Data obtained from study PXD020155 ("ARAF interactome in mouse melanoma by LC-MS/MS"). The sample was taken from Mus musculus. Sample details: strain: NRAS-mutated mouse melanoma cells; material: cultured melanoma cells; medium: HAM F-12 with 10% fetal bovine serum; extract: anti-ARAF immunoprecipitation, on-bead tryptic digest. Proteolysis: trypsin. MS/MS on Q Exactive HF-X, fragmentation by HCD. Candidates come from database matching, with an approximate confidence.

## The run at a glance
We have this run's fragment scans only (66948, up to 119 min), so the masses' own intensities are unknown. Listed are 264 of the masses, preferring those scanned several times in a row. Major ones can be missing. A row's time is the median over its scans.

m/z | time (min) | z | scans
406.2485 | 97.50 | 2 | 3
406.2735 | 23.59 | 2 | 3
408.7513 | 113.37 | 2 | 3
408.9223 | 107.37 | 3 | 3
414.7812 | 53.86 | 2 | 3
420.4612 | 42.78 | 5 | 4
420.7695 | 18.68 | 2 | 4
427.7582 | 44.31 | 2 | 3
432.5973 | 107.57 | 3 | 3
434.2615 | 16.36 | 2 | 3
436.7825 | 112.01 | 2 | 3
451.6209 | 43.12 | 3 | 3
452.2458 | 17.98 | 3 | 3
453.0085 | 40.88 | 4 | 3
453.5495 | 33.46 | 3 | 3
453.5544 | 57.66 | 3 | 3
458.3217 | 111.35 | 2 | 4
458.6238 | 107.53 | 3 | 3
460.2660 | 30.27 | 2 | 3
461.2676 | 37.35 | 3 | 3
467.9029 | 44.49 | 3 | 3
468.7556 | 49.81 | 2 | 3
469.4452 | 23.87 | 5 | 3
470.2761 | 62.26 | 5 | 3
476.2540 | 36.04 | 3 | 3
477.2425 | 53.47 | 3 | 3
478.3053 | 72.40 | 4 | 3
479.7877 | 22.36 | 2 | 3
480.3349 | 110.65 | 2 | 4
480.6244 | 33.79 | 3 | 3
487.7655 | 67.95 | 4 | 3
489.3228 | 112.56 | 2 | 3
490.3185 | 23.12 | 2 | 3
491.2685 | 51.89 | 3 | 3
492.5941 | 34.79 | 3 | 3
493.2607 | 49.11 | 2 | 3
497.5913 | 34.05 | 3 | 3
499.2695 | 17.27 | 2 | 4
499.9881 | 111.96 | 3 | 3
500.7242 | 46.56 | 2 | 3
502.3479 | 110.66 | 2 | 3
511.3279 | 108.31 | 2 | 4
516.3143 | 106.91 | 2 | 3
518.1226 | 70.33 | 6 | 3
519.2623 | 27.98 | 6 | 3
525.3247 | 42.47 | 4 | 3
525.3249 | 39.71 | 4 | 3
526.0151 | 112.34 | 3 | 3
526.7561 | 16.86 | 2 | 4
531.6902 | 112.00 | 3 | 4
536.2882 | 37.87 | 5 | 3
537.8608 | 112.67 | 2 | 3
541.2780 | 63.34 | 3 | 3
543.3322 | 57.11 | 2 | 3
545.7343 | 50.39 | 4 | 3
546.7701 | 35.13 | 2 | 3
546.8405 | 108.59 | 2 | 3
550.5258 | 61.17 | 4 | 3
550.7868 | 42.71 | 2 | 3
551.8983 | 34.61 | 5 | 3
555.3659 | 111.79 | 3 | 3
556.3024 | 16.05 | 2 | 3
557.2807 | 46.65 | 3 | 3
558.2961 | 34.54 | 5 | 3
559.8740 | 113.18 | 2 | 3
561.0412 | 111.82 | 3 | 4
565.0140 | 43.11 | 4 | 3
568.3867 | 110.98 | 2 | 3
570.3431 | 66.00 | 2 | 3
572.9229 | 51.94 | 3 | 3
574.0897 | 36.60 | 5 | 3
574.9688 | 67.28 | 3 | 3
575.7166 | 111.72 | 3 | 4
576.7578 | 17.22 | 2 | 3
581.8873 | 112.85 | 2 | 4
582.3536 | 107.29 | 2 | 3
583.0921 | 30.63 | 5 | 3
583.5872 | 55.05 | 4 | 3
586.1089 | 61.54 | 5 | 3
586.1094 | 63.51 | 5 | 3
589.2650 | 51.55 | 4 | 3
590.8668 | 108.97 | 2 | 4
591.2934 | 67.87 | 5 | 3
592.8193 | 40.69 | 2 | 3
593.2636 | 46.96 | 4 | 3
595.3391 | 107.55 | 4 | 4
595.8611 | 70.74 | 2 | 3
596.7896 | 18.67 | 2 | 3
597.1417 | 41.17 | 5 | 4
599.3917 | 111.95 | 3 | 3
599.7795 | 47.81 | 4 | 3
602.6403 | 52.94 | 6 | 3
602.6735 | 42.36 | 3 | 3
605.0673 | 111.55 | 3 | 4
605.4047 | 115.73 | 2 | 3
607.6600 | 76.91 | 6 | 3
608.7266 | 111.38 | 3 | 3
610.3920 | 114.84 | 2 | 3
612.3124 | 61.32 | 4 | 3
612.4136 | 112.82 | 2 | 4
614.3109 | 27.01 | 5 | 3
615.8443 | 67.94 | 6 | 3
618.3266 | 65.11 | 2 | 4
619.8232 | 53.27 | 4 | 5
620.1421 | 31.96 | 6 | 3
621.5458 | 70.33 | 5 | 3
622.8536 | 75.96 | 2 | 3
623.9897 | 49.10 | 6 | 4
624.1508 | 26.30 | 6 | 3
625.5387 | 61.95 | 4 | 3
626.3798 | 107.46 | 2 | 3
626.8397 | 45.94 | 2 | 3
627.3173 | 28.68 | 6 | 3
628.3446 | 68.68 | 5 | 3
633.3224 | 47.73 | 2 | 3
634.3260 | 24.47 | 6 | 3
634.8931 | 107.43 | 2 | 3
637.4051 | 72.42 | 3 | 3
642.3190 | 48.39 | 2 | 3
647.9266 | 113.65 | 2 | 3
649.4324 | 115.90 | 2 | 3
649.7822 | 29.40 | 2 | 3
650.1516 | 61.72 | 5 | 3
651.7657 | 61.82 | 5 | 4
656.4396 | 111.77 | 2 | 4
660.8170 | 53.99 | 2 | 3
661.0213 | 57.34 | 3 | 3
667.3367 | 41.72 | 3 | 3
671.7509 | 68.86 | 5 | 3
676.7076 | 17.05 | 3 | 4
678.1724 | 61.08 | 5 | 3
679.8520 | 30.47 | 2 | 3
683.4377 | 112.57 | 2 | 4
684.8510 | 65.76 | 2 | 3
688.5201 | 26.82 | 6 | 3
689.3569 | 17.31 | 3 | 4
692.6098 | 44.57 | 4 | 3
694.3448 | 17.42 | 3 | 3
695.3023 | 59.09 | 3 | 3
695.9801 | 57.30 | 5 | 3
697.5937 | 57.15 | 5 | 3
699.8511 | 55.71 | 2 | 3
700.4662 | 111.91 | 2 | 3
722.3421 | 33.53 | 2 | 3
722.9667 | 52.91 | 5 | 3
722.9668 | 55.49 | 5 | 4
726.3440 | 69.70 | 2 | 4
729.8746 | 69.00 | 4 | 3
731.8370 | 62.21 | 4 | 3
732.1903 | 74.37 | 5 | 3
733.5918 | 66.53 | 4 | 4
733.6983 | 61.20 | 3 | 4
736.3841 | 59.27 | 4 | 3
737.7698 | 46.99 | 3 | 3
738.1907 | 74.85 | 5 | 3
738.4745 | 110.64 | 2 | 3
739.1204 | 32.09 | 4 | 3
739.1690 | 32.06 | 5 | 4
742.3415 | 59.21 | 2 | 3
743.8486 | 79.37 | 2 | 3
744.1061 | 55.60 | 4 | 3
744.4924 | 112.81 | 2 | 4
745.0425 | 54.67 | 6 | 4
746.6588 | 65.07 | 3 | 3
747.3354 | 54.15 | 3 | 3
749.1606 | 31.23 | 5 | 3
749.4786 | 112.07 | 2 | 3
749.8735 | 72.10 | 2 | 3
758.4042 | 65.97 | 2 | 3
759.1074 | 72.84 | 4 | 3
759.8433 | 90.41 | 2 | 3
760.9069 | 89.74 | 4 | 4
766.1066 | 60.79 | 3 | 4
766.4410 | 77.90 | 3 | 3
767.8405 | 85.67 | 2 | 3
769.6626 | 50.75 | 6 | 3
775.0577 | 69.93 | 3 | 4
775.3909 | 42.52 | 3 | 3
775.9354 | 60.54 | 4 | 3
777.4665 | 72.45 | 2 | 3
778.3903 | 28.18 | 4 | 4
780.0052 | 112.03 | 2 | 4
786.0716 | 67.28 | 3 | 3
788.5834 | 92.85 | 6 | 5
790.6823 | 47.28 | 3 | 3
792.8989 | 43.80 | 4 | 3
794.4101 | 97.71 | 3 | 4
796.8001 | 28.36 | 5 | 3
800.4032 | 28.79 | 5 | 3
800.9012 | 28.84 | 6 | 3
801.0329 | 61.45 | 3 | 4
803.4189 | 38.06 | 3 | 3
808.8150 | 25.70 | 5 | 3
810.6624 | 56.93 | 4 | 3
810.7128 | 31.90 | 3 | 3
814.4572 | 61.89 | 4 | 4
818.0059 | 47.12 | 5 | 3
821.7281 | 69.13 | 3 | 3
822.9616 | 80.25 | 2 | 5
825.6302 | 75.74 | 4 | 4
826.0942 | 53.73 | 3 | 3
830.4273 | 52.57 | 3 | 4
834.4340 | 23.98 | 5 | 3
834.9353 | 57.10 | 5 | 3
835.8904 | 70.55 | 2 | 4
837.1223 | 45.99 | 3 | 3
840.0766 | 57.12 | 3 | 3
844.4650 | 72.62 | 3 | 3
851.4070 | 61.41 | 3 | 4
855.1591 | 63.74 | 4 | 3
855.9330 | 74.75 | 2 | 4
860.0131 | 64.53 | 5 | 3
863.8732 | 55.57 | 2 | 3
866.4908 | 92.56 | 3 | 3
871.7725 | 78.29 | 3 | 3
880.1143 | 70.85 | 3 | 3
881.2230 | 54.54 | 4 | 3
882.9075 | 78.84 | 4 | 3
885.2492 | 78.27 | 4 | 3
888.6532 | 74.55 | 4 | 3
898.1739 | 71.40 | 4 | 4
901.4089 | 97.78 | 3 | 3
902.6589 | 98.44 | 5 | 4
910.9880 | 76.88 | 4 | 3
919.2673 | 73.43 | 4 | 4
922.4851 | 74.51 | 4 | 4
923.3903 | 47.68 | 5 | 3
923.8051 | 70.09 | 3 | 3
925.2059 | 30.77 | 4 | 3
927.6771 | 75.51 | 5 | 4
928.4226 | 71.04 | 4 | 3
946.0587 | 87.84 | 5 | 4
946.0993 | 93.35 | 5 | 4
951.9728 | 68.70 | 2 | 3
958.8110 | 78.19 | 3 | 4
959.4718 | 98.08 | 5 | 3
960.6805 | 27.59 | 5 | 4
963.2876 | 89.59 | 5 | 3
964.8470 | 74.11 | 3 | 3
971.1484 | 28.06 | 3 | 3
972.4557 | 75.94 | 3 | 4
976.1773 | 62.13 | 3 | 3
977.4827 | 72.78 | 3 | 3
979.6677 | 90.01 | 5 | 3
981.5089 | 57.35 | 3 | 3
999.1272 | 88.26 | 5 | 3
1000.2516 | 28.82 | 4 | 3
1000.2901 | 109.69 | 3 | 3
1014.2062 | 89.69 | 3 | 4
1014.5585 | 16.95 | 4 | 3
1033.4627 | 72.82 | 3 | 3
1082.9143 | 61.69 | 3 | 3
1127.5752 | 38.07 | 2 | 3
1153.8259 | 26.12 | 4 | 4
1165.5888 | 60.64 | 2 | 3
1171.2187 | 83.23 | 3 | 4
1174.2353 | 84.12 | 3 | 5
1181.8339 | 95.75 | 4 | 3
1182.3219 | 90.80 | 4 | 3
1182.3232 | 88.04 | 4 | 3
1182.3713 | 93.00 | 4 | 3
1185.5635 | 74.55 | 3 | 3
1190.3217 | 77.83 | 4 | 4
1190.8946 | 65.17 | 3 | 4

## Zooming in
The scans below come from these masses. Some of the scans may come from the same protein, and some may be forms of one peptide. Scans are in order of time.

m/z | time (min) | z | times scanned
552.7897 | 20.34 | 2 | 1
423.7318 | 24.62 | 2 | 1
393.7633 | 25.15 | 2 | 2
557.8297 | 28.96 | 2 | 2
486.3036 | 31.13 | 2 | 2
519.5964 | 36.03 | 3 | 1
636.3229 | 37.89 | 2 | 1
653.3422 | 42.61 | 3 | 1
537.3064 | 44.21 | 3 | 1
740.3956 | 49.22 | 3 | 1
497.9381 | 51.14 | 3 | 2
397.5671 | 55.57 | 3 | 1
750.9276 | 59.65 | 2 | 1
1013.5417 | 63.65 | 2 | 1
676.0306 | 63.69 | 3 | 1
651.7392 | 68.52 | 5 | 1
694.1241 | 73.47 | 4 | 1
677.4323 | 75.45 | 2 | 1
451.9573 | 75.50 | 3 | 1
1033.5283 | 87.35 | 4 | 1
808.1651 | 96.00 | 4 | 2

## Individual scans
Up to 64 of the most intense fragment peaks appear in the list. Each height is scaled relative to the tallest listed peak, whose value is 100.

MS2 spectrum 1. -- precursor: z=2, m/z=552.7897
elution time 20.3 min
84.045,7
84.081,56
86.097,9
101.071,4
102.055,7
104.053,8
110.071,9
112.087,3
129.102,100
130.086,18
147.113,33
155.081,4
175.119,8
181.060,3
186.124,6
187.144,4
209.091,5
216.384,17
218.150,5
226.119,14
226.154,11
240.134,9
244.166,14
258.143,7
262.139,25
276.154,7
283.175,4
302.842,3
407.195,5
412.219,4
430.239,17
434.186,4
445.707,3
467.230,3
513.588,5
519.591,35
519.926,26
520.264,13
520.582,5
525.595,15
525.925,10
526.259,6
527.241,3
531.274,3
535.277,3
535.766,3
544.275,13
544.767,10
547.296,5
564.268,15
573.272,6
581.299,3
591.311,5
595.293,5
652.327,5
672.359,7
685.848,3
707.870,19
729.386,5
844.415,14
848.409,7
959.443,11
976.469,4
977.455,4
Peak labels: y1-H2O = 129.102, K-NH3 immonium = 84.081, y1 = 147.113, y1-NH3 = 130.086, p-NH3(2+) = 544.275, y8-NH3 = 959.443, L/I immonium = 86.097, b2-NH3 = 240.134, M immonium = 104.053, E immonium = 102.055, E-H2O immonium = 84.045, y2 = 276.154, y7 = 848.409, y2-H2O = 258.143, y3 = 407.195, y5 = 591.311, y8 = 976.469, Q immonium = 101.071
Leading candidate: KQEQALMEK
Certainty: 0.99
Protein: Formin-like protein 2 (Fmnl2, A2APV2)

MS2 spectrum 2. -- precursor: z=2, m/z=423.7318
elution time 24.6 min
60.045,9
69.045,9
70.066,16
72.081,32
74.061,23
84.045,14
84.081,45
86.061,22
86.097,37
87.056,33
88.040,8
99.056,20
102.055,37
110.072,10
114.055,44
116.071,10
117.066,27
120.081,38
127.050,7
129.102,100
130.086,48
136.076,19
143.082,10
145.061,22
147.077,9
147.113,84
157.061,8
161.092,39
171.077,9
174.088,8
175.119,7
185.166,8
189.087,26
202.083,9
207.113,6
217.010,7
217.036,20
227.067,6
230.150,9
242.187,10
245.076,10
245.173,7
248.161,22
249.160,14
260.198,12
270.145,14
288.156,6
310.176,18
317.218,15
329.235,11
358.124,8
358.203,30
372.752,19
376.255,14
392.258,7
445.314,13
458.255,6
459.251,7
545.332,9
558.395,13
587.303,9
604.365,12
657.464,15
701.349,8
Peak labels: y1-H2O = 129.102, y1 = 147.113, y1-NH3 = 130.086, K-NH3 immonium = 84.081, b1 = 114.055, E immonium = 102.055, L/I immonium = 86.097, y6-H2O(2+) = 358.203, T immonium = 74.061, a1 = 86.061, y2 = 248.161, E-H2O immonium = 84.045, y3 = 376.255, y5 = 604.365, y2-H2O = 230.150, b3 = 358.124, D immonium = 88.040, y4(2+) = 245.173
Leading candidate: (+42.01)-AEDIKTK
Certainty: 0.99
Protein: Cytochrome c oxidase subunit 6B1 (Cox6b1, P56391)

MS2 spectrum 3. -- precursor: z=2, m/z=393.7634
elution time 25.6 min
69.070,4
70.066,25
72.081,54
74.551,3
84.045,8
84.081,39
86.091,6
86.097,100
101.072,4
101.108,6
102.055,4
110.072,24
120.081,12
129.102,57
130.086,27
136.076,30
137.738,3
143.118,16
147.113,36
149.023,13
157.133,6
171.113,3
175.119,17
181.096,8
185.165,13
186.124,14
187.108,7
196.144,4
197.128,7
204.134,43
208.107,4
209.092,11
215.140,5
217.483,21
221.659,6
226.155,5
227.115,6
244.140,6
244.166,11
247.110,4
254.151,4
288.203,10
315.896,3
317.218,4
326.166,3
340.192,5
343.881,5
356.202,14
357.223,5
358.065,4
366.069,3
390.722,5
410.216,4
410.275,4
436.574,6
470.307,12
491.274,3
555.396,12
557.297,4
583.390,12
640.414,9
Peak labels: L/I immonium = 86.097, y1-H2O = 129.102, y2 = 204.134, K-NH3 immonium = 84.081, y1 = 147.113, y1-NH3 = 130.086, y2-H2O = 186.124, a5 = 555.396, b4 = 470.307, b5 = 583.390, b6 = 640.414, y2-NH3 = 187.108, K immonium = 101.108, b2 = 244.140, b2-NH3 = 227.115, b3 = 357.223, y3 = 317.218
Leading candidate: SRILLGK
Certainty: 0.95
Protein: Transcription initiation factor TFIID subunit 1 (Taf1, Q80UV9)

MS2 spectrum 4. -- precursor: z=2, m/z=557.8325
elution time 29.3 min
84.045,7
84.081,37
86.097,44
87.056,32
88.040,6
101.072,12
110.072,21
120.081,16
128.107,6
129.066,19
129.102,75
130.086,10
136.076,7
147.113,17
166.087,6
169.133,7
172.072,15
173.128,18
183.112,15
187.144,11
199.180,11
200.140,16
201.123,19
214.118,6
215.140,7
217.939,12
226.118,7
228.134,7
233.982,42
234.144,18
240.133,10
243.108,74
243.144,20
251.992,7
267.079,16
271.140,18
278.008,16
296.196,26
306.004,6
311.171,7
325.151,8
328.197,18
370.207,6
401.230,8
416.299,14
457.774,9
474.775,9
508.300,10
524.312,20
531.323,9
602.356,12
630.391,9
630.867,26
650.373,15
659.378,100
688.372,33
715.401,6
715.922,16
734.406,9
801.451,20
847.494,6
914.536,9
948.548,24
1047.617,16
Peak labels: y1-H2O = 129.102, L/I immonium = 86.097, K-NH3 immonium = 84.081, y6 = 688.372, N immonium = 87.056, b3-H2O = 296.196, y7 = 801.451, b2 = 201.123, a2 = 173.128, y1 = 147.113, y2-H2O = 200.140, b2-H2O = 183.112, y9(2+) = 508.300, y1-NH3 = 130.086, y8 = 914.536, y8(2+) = 457.774, y7(2+) = 401.230, E-H2O immonium = 84.045
Leading candidate: VTLLEANRAK
Certainty: 0.99
Protein: Formin-like protein 2 (Fmnl2, A2APV2) (or a close relative)
Further peaks fit a co-eluting peptide: AGNLGGGVVTIERSKSK (3+), giving b2 = 129.066, y2 = 234.144, b3 = 243.108, y7 = 847.494, y8 = 948.548, y9 = 1047.617

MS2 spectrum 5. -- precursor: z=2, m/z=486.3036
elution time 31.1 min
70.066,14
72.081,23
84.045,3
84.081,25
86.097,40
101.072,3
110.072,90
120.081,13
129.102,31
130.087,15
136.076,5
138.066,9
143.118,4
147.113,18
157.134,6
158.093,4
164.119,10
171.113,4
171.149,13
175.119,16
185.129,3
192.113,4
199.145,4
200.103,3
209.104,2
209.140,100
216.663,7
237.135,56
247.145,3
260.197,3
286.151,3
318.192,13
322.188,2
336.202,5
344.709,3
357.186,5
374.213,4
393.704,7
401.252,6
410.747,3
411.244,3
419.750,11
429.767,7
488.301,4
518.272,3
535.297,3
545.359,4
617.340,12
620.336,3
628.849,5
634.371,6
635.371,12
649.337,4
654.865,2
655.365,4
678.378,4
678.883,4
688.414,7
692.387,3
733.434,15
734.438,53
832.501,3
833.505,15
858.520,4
Peak labels: L/I immonium = 86.097, y1-H2O = 129.102, K-NH3 immonium = 84.081, y1 = 147.113, y1-NH3 = 130.087, y9(2+) = 429.767, y7 = 688.414, y8(2+) = 401.252, y7-NH3(2+) = 336.202, b2 = 171.113, y5 = 488.301, a2 = 143.118, y9 = 858.520, y7(2+) = 344.709
Leading candidate: LGISIRGGAK
Certainty: 0.99
Protein: Protein scribble homolog (Scrib, Q80U72)

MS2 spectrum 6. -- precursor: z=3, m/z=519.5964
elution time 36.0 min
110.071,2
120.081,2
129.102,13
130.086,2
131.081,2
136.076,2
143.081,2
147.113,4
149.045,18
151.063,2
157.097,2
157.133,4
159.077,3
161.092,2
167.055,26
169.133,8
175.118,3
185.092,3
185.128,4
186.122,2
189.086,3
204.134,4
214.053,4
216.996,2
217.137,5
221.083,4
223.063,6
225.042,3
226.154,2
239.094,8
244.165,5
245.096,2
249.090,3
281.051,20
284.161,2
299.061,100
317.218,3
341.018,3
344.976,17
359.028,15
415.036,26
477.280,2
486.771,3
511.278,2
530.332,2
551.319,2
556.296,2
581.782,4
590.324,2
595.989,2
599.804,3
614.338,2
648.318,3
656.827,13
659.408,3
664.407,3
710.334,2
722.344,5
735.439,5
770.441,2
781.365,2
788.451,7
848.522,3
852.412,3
Peak labels: y11(2+) = 656.827, a2 = 217.137, y12(2+) = 722.344, y11-NH3(2+) = 648.318, y10(2+) = 599.804, y1 = 175.118, H immonium = 110.071, y9(2+) = 556.296
Leading candidate: LMNSGTAHDWRLR
Certainty: 0.90
Protein: Transcription initiation factor TFIID subunit 2 (Taf2, Q8C176)

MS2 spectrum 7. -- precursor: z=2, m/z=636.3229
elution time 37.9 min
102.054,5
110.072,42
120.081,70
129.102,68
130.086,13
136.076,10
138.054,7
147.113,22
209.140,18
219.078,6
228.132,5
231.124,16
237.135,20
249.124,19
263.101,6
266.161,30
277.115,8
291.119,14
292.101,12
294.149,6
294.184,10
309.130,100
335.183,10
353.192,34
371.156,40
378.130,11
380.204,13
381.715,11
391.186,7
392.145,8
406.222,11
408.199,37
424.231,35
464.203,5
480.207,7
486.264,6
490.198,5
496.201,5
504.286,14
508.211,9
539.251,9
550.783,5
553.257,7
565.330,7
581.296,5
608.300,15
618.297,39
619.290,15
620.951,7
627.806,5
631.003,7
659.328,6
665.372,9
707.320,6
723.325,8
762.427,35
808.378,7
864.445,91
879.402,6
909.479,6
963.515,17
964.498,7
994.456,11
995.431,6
Peak labels: b3 = 309.130, y8 = 864.445, F immonium = 120.081, y1-H2O = 129.102, H immonium = 110.072, PSDA internal = 371.156, b4 = 408.199, y1 = 147.113, HV internal = 237.135, HV-CO internal = 209.140, y9 = 963.515, b3-H2O = 291.119, a4 = 380.204, y1-NH3 = 130.086, b3-NH3 = 292.101, y2 = 294.184, y5 = 565.330, p-NH3(2+) = 627.806
Leading candidate: NGHVPSDASLFK
Certainty: 0.99
Protein: Transcription initiation factor TFIID subunit 2 (Taf2, Q8C176)

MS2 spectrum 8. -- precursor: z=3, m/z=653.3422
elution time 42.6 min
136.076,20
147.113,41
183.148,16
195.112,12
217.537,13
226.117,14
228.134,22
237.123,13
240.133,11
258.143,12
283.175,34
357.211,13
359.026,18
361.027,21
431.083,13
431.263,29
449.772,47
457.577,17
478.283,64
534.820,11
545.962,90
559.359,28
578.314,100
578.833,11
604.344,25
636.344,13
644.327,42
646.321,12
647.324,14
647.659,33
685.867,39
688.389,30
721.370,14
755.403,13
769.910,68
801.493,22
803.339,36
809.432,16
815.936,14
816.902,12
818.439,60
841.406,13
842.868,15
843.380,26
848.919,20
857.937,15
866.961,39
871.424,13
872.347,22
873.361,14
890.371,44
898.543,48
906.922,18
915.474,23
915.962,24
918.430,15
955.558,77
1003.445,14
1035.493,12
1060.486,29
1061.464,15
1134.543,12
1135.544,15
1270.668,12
Peak labels: y9 = 955.558, y9(2+) = 478.283, y8 = 898.543, y8(2+) = 449.772, b8 = 890.371, y1 = 147.113, b7 = 803.339, p-NH3(3+) = 647.659, y6 = 688.389, b10 = 1060.486, y4 = 431.263, y5 = 559.359, y17(2+) = 915.474, y7 = 801.493, b8-H2O = 872.347, y16(2+) = 857.937, b2-H2O = 226.117, b9 = 1003.445, b8-NH3 = 873.361, y3-NH3 = 357.211, SLG internal = 258.143, y10(2+) = 534.820, SLG-H2O internal = 240.133
Leading candidate: KDDETVDSLGPLEKGQVK
Certainty: 0.99
Protein: Cell division cycle protein 23 homolog (Cdc23, Q8BGZ4)

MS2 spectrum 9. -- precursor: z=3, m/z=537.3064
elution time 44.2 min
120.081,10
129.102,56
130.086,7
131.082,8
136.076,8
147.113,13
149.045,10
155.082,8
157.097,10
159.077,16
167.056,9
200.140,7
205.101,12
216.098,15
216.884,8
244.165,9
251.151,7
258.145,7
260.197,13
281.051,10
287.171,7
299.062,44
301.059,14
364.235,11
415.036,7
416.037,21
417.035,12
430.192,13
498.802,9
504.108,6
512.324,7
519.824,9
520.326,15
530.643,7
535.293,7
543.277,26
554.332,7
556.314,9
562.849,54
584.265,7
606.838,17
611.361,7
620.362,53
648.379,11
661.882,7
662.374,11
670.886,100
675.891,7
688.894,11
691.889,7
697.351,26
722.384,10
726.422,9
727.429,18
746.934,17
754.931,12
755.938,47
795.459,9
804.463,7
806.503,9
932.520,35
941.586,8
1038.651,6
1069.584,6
Peak labels: y1-H2O = 129.102, y9 = 932.520, b2 = 159.077, b3 = 216.098, y1 = 147.113, y15(2+) = 754.931, y12(2+) = 648.379, y7 = 722.384, F immonium = 120.081, y14(2+) = 726.422, a2 = 131.082, y2-H2O = 258.145, y1-NH3 = 130.086, y10(2+) = 535.293, y10 = 1069.584
Leading candidate: TGGVLLHPIFGGGKEK
Certainty: 0.99
Protein: Transcription initiation factor TFIID subunit 2 (Taf2, Q8C176)

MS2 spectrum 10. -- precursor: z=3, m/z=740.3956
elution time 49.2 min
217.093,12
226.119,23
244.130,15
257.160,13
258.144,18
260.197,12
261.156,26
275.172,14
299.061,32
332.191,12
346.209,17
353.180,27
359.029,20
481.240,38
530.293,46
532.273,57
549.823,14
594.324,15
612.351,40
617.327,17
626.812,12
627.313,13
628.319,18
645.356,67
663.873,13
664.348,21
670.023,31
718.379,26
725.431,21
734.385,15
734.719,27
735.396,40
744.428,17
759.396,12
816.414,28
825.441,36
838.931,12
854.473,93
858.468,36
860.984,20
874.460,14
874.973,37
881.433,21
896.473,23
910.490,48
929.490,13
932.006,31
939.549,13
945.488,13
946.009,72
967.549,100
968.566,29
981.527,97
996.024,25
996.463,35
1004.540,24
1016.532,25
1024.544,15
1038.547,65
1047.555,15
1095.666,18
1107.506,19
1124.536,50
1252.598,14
Peak labels: b8 = 967.549, b7 = 854.473, y10 = 1124.536, y5 = 530.293, b5 = 612.351, y9 = 996.463, p-NH3(3+) = 734.719, y7 = 718.379, b6 = 725.431, y8 = 881.433, y10-NH3 = 1107.506, y2-NH3 = 258.144, b9 = 1095.666, y6 = 617.327, p-H2O(3+) = 734.385, y2 = 275.172, y11 = 1252.598, y2-H2O = 257.160, y11(2+) iso1 = 627.313, y11(2+) = 626.812
Leading candidate: RNVLELEIKQDYTSPGTQK
Certainty: 0.99
Protein: Transcription initiation factor TFIID subunit 2 (Taf2, Q8C176)

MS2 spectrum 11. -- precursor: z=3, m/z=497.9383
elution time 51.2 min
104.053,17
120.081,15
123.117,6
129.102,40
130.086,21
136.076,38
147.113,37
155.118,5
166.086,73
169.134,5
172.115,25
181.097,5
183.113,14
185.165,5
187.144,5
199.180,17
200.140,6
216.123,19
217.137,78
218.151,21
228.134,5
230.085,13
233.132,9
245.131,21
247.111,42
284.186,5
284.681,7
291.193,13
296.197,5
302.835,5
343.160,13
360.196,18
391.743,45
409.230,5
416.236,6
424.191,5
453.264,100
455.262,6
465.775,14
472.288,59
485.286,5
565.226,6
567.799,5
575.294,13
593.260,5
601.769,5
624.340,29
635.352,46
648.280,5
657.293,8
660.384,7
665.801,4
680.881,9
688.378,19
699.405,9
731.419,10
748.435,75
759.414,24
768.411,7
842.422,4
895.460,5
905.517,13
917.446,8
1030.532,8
Peak labels: y8(2+) = 453.264, a2 = 217.137, y1-H2O = 129.102, Y immonium = 136.076, y1 = 147.113, y11(2+) = 624.340, y1-NH3 = 130.086, y2 = 218.151, b2 = 245.131, PRYSAL internal = 688.378, M immonium = 104.053, PRYSA internal = 575.294, y8 = 905.517, IND internal = 343.160, y12(2+) = 680.881, y2-H2O = 200.140, y10(2+) = 567.799
Leading candidate: MIINDPRYSALAK
Certainty: 0.99
Protein: Pre-mRNA-processing factor 40 homolog A (Prpf40a, Q9R1C7)

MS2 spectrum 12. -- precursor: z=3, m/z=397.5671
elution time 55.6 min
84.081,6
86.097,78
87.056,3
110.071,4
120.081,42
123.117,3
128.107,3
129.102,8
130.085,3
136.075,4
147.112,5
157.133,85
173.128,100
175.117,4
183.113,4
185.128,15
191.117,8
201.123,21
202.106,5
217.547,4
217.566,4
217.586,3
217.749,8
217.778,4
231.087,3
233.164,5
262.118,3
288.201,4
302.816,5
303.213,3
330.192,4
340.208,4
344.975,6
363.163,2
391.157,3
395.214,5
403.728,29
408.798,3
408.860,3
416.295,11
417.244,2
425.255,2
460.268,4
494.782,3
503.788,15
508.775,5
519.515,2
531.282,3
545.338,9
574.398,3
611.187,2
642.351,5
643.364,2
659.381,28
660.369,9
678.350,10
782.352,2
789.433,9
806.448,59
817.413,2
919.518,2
Peak labels: LS-CO internal = 173.128, a2 = 157.133, L/I immonium = 86.097, y6 = 806.448, F immonium = 120.081, y6(2+) = 403.728, y5 = 659.381, LS internal = 201.123, y8(2+) = 503.788, b2 = 185.128, y3 = 416.295, y4 = 545.338, y1-H2O = 129.102, K-NH3 immonium = 84.081, y1 = 147.112, y5-NH3 = 642.351, y6-NH3(2+) = 395.214, y7(2+) = 460.268, y5(2+) = 330.192, LS-H2O internal = 183.113, y1-NH3 = 130.085, N immonium = 87.056, FN internal = 262.118, FNE internal = 391.157, y2 = 303.213, y8-H2O(2+) = 494.782
Leading candidate: ALSIFNELRK
Certainty: 0.99
Protein: Cell division cycle protein 23 homolog (Cdc23, Q8BGZ4)

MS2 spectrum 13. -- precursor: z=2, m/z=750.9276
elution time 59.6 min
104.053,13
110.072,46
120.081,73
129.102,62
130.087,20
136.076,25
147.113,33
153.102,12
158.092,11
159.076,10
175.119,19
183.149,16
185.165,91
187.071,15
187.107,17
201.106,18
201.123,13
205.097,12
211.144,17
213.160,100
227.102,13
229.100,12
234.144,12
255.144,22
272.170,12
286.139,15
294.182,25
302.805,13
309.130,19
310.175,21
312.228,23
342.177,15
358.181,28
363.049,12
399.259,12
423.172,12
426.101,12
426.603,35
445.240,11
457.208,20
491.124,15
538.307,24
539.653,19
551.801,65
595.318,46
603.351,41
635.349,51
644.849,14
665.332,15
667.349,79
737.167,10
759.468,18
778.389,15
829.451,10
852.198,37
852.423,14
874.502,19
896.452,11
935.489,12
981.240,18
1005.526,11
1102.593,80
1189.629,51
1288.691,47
Peak labels: b2 = 213.160, a2 = 185.165, y9 = 1102.593, y9(2+) = 551.801, y1-H2O = 129.102, y10 = 1189.629, y11 = 1288.691, y10(2+) = 595.318, y1 = 147.113, b3 = 312.228, y1-NH3 = 130.087, y7 = 874.502, y6 = 759.468, y11(2+) = 644.849, M immonium = 104.053, b4 = 399.259, y8 = 1005.526
Leading candidate: VIVSPMDLETIRK
Certainty: 0.99
Protein: Transcription initiation factor TFIID subunit 1 (Taf1, Q80UV9)

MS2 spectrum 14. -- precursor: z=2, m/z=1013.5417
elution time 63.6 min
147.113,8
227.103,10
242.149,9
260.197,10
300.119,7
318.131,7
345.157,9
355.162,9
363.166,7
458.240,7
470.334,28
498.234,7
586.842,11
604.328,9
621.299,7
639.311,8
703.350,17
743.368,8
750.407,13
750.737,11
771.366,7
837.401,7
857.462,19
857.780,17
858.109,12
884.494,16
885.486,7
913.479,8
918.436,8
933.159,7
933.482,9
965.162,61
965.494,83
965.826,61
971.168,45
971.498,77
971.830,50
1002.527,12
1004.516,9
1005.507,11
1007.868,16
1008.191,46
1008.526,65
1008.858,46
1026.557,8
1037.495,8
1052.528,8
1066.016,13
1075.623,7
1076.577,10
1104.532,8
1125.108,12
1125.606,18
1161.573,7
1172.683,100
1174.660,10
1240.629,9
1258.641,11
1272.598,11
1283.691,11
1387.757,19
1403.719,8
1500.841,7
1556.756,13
Peak labels: y11 = 1172.683, y4 = 470.334, y13 = 1387.757, b15 = 1556.756, y11(2+) = 586.842, y12-NH3 = 1283.691, y2 = 260.197, b6 = 639.311, y1 = 147.113, y10 = 1075.623, y14 = 1500.841, b6-H2O = 621.299
Leading candidate: YSFGALSQPGPHSVQPLLK
Certainty: 0.90
Protein: Transcription initiation factor TFIID subunit 1 (Taf1, Q80UV9)

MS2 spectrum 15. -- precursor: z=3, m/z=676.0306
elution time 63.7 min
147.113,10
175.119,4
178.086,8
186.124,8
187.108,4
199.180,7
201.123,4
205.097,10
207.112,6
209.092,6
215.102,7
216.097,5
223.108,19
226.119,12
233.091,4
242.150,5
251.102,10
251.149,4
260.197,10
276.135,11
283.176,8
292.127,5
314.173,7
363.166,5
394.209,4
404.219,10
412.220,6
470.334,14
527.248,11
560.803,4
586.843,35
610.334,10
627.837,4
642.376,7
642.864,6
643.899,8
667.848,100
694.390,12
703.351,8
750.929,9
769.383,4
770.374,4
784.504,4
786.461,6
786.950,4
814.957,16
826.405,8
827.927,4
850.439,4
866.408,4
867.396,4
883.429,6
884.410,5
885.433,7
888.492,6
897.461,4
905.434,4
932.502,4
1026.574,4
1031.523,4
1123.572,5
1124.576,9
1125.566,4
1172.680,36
Same neutral mass as scan 14, at another charge and at about the same time. Shared peaks include that scan's y1, y2, y4, y11 and y11(2+).
Peak labels: y11 = 1172.680, y11(2+) = 586.843, a2 = 223.108, y16(2+) = 814.957, y4 = 470.334, y13(2+) = 694.390, FGA internal = 276.135, b2 = 251.102, y1 = 147.113, y2 = 260.197, y14(2+) = 750.929, SVQP internal = 412.220, y17(2+) = 888.492, SFG internal = 292.127, GAL internal = 242.150, SFGA internal = 363.166, b2-H2O = 233.091
Leading candidate: YSFGALSQPGPHSVQPLLK
Certainty: 0.99
Protein: Transcription initiation factor TFIID subunit 1 (Taf1, Q80UV9)

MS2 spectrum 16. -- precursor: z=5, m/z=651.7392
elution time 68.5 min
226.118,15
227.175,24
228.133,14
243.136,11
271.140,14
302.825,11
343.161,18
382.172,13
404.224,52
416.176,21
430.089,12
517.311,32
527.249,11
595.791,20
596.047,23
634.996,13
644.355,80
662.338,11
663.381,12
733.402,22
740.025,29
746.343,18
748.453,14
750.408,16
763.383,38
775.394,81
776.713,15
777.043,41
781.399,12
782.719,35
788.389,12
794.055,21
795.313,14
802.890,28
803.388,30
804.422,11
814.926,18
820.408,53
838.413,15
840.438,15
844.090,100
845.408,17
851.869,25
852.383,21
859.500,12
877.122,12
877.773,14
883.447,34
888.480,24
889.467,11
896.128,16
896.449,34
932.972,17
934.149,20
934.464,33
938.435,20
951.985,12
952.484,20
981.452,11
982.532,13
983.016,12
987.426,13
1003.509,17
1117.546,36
Peak labels: y24(3+) = 844.090, y23(3+) = 820.408, y22(3+) = 782.719, y17(2+) = 883.447, y21(3+) = 740.025, b2 = 227.175, y18(2+) iso1 = 952.484, y27(3+) = 934.149, EVN internal = 343.161, y16(2+) = 814.926, y15(2+) = 750.408, y26(3+) = 896.128, GVA internal = 228.133, VNG internal = 271.140, y18(3+) = 634.996, y25(3+) = 877.122, y18(2+) = 951.985
Leading candidate: LLEVNGVALQDAEHHEAVEALRGAGAAVQMR
Certainty: 0.90
Protein: Protein scribble homolog (Scrib, Q80U72)

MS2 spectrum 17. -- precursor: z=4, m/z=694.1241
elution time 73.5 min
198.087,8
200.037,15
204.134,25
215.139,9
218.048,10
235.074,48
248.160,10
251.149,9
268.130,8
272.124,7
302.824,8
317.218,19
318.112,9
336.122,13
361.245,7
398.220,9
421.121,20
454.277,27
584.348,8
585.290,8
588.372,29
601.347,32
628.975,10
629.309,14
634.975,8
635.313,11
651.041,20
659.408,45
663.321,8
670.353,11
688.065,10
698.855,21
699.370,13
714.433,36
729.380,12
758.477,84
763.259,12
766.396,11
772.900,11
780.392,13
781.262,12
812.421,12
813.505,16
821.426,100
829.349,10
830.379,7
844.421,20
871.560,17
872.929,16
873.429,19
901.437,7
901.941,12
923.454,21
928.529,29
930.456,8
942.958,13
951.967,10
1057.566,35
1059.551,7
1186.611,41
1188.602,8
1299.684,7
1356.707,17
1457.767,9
Peak labels: y8 = 758.477, y7 = 659.408, y6 = 588.372, b12(2+) = 698.855, b14(2+) = 844.421, y9 = 871.560, b16-H2O(2+) = 942.958, b13(2+) = 780.392, b15(2+) iso1 = 901.941, b19(3+) = 729.380, b16(3+) iso1 = 635.313, b11(2+) = 670.353, y2 = 248.160, b16(2+) = 951.967, b16(3+) = 634.975, b15(2+) = 901.437, y3 = 361.245
Leading candidate: WAKPKELEDLEGYQNTIVAGGLITK
Certainty: 0.90
Protein: Pre-mRNA-processing factor 40 homolog A (Prpf40a, Q9R1C7)

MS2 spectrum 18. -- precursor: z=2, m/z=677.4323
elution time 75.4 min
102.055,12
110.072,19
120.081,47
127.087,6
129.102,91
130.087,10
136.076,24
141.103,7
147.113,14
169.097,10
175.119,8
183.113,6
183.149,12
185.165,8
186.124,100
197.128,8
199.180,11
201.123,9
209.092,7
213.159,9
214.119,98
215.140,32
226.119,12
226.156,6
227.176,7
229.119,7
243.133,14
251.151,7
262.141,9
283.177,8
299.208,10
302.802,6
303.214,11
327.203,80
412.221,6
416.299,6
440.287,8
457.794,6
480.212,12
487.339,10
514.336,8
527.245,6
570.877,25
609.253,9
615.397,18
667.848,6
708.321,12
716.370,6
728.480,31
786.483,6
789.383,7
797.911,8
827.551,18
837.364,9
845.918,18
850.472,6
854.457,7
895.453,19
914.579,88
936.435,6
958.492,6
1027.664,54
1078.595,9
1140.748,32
Peak labels: a2 = 186.124, b2 = 214.119, y1-H2O = 129.102, y8 = 914.579, b3 = 327.203, y9 = 1027.664, y10 = 1140.748, y6 = 728.480, y10(2+) = 570.877, y5 = 615.397, y7 = 827.551, y1 = 147.113, LI-CO internal = 199.180, y2 = 303.214, y1-NH3 = 130.087, y4 = 487.339, a3 = 299.208, VL internal = 213.159, IS internal = 201.123, y9(2+) = 514.336, VL-CO internal = 185.165, b4 = 440.287, LI internal = 227.176, y8(2+) = 457.794, y3 = 416.299, IS-H2O internal = 183.113
Leading candidate: NVLISVLQAIRK
Certainty: 0.99
Protein: Cytoplasmic FMR1-interacting protein 2 (Cyfip2, Q5SQX6)
Further peaks fit a co-eluting peptide: ELVLQREVEVEVESMDK (3+), giving b2 = 243.133, y2 = 262.141, y4 = 480.212, y5 = 609.253, y6 = 708.321, y7 = 837.364, y8 = 936.435

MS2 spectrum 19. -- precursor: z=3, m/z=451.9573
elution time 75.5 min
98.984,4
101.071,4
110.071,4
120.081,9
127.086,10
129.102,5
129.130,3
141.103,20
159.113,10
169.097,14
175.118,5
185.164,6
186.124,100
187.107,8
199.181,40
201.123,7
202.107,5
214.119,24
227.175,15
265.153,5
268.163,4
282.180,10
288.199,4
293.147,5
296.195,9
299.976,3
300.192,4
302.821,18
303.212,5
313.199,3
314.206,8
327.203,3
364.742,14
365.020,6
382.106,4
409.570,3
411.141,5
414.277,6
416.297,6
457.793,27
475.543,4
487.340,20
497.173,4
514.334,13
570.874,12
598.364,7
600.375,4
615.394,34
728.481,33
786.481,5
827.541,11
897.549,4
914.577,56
Same neutral mass as scan 18, at another charge and at about the same time. Recurring here: scan 18's y4, y5, y6, y7, y8, y8(2+), y9(2+) and y10(2+).
Peak labels: a2 = 186.124, y8 = 914.577, LI-CO internal = 199.181, y5 = 615.394, y6 = 728.481, y8(2+) = 457.793, b2 = 214.119, y4 = 487.340, LI internal = 227.175, SV-H2O internal = 169.097, y6(2+) = 364.742, y9(2+) = 514.334, y10(2+) = 570.874, y7 = 827.541, SV-CO internal = 159.113, ISV-H2O internal = 282.180, LIS-H2O internal = 296.195, LIS internal = 314.206, SV internal = 187.107, y5-NH3 = 598.364, IS internal = 201.123, y7(2+) = 414.277, y3 = 416.297, y1-H2O = 129.102, y2 = 303.212, y8-NH3 = 897.549, ISV internal = 300.192, Q immonium = 101.071, b3 = 327.203
Leading candidate: NVLISVLQAIRK
Certainty: 0.99
Protein: Cytoplasmic FMR1-interacting protein 2 (Cyfip2, Q5SQX6)

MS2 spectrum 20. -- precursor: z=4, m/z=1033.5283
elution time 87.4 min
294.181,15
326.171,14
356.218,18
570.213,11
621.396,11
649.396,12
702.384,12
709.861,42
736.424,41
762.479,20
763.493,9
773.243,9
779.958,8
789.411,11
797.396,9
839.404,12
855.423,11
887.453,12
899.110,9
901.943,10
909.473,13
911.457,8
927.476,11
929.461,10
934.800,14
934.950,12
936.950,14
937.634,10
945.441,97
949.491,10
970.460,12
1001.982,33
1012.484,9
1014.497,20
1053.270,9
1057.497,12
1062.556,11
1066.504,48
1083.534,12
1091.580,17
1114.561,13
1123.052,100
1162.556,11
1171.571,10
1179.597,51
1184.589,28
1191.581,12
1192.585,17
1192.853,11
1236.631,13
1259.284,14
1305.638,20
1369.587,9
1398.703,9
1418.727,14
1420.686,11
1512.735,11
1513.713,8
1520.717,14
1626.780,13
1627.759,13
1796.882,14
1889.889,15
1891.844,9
Peak labels: y20(2+) = 1123.052, y17(2+) = 945.441, y21(2+) = 1179.597, y19(2+) = 1066.504, y18(2+) = 1001.982, b7 = 762.479, b3 = 356.218, PPV internal = 294.181, y17 = 1889.889, y27(2+) = 1520.717, y34(3+) = 1259.284, LDP internal = 326.171, y19-H2O(2+) = 1057.497, b6 = 649.396, y15(2+) = 839.404, y6 = 702.384, y7 = 789.411, a6 = 621.396, PNDEN internal = 570.213, y11 = 1162.556
Leading candidate: ILEPPVLTLDPNDENLILEIPDEKEEATSNSPSKENK
Certainty: 0.90
Protein: Transcription initiation factor TFIID subunit 1 (Taf1, Q80UV9)

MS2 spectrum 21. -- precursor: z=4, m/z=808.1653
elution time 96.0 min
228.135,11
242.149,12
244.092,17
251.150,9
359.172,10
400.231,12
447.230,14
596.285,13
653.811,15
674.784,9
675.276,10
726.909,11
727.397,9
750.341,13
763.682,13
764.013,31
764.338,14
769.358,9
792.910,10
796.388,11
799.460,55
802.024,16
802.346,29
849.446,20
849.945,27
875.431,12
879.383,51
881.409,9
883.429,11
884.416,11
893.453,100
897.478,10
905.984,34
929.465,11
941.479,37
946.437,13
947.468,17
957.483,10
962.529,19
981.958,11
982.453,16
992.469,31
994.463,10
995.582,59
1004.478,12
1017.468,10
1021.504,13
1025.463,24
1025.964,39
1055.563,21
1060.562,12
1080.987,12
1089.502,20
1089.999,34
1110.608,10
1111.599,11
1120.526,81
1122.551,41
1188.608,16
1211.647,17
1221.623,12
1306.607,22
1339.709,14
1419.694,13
Peak labels: b9 = 1120.526, y8 = 995.582, y6 = 799.460, b7 = 879.383, y15(2+) = 905.984, b8 = 992.469, y14(2+) iso1 = 849.945, b10 = 1306.607, y17(2+) = 1055.563, y14(2+) = 849.446, y16(2+) = 962.529, y10 = 1211.647, b10(2+) = 653.811, y11 = 1339.709, b6 = 750.341, b11 = 1419.694, y6(2+) = 400.231, y12(2+) = 726.909, LNM internal = 359.172, y9 = 1110.608, y15-NH3(2+) = 897.478
Leading candidate: VDRSYEELQWLLNMIQTDPVPYVRHK
Certainty: 0.99
Protein: Transcription initiation factor TFIID subunit 2 (Taf2, Q8C176)

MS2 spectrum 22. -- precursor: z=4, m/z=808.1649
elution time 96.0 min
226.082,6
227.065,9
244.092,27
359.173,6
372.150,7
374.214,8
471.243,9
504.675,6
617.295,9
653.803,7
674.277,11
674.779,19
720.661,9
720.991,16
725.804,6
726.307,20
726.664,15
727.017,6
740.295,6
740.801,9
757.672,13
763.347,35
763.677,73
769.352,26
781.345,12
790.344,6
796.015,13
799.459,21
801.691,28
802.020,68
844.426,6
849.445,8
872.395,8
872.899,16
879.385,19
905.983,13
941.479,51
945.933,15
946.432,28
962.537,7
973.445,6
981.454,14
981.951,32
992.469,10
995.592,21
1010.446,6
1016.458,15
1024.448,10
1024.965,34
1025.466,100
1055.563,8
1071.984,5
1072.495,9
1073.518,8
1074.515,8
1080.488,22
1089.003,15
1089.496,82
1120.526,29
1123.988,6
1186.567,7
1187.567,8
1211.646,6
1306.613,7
The same precursor as scan 21 and at about the same time. Shared peaks include that scan's b10(2+), y6, y8, y10, y14(2+), y15(2+), y16(2+) and y17(2+).
Peak labels: b9 = 1120.526, y6 = 799.459, y8 = 995.592, b7 = 879.385, y15(2+) = 905.983, b8 = 992.469, y14(2+) = 849.445, y17(2+) = 1055.563, b10 = 1306.613, b10(2+) = 653.803, y16(2+) = 962.537, y10 = 1211.646
Leading candidate: VDRSYEELQWLLNMIQTDPVPYVRHK
Certainty: 0.90
Protein: Transcription initiation factor TFIID subunit 2 (Taf2, Q8C176)

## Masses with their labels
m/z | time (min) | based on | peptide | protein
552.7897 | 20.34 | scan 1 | KQEQALMEK | Fmnl2
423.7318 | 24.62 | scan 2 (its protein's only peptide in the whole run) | (+42.01)-AEDIKTK | Cox6b1 (rests on one peptide)
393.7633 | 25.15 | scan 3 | SRILLGK | Taf1
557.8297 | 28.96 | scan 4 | VTLLEANRAK | Fmnl2 (or a close relative)
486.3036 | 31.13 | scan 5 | LGISIRGGAK | Scrib
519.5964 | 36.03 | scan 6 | LMNSGTAHDWRLR | Taf2
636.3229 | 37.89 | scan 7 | NGHVPSDASLFK | Taf2
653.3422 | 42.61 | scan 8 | KDDETVDSLGPLEKGQVK | Cdc23
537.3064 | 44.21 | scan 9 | TGGVLLHPIFGGGKEK | Taf2
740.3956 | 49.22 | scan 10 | RNVLELEIKQDYTSPGTQK | Taf2
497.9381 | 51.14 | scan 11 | MIINDPRYSALAK | Prpf40a
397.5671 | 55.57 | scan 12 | ALSIFNELRK | Cdc23
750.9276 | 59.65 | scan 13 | VIVSPMDLETIRK | Taf1
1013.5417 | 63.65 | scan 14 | YSFGALSQPGPHSVQPLLK | Taf1
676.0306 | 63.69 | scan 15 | YSFGALSQPGPHSVQPLLK | Taf1
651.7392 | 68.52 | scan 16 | LLEVNGVALQDAEHHEAVEALRGAGAAVQMR | Scrib
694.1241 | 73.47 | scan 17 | WAKPKELEDLEGYQNTIVAGGLITK | Prpf40a
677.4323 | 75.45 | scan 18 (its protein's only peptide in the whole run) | NVLISVLQAIRK | Cyfip2 (rests on one peptide)
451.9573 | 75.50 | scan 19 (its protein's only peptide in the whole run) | NVLISVLQAIRK | Cyfip2 (rests on one peptide)
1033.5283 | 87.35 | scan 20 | ILEPPVLTLDPNDENLILEIPDEKEEATSNSPSKENK | Taf1
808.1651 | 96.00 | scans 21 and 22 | VDRSYEELQWLLNMIQTDPVPYVRHK | Taf2

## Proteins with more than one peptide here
- Scans 1 and 4: 2 peptides of Formin-like protein 2 (Fmnl2, A2APV2). These scans cover residues 690-699 and 992-1000 of its 1086 residues. 1 of the peptides could also come from a close relative.
- Scans 3, 13, 14, 15 and 20: 4 peptides of Transcription initiation factor TFIID subunit 1 (Taf1, Q80UV9). These scans cover residues 515-551, 559-565, 644-662 and 1564-1576 of its 1891 residues.
- Scans 5 and 16: 2 peptides of Protein scribble homolog (Scrib, Q80U72). These scans cover residues 766-796 and 1097-1106 of its 1665 residues.
- Scans 6, 7, 9, 10, 21 and 22: 5 peptides of Transcription initiation factor TFIID subunit 2 (Taf2, Q8C176). These scans cover residues 399-414, 531-549, 854-865, 890-915 and 946-958 of its 1104 residues.
- Scans 8 and 12: 2 peptides of Cell division cycle protein 23 homolog (Cdc23, Q8BGZ4). These scans cover residues 130-147 and 282-291 of its 597 residues.
- Scans 11 and 17: 2 peptides of Pre-mRNA-processing factor 40 homolog A (Prpf40a, Q9R1C7). These scans cover residues 209-233 and 417-429 of its 953 residues.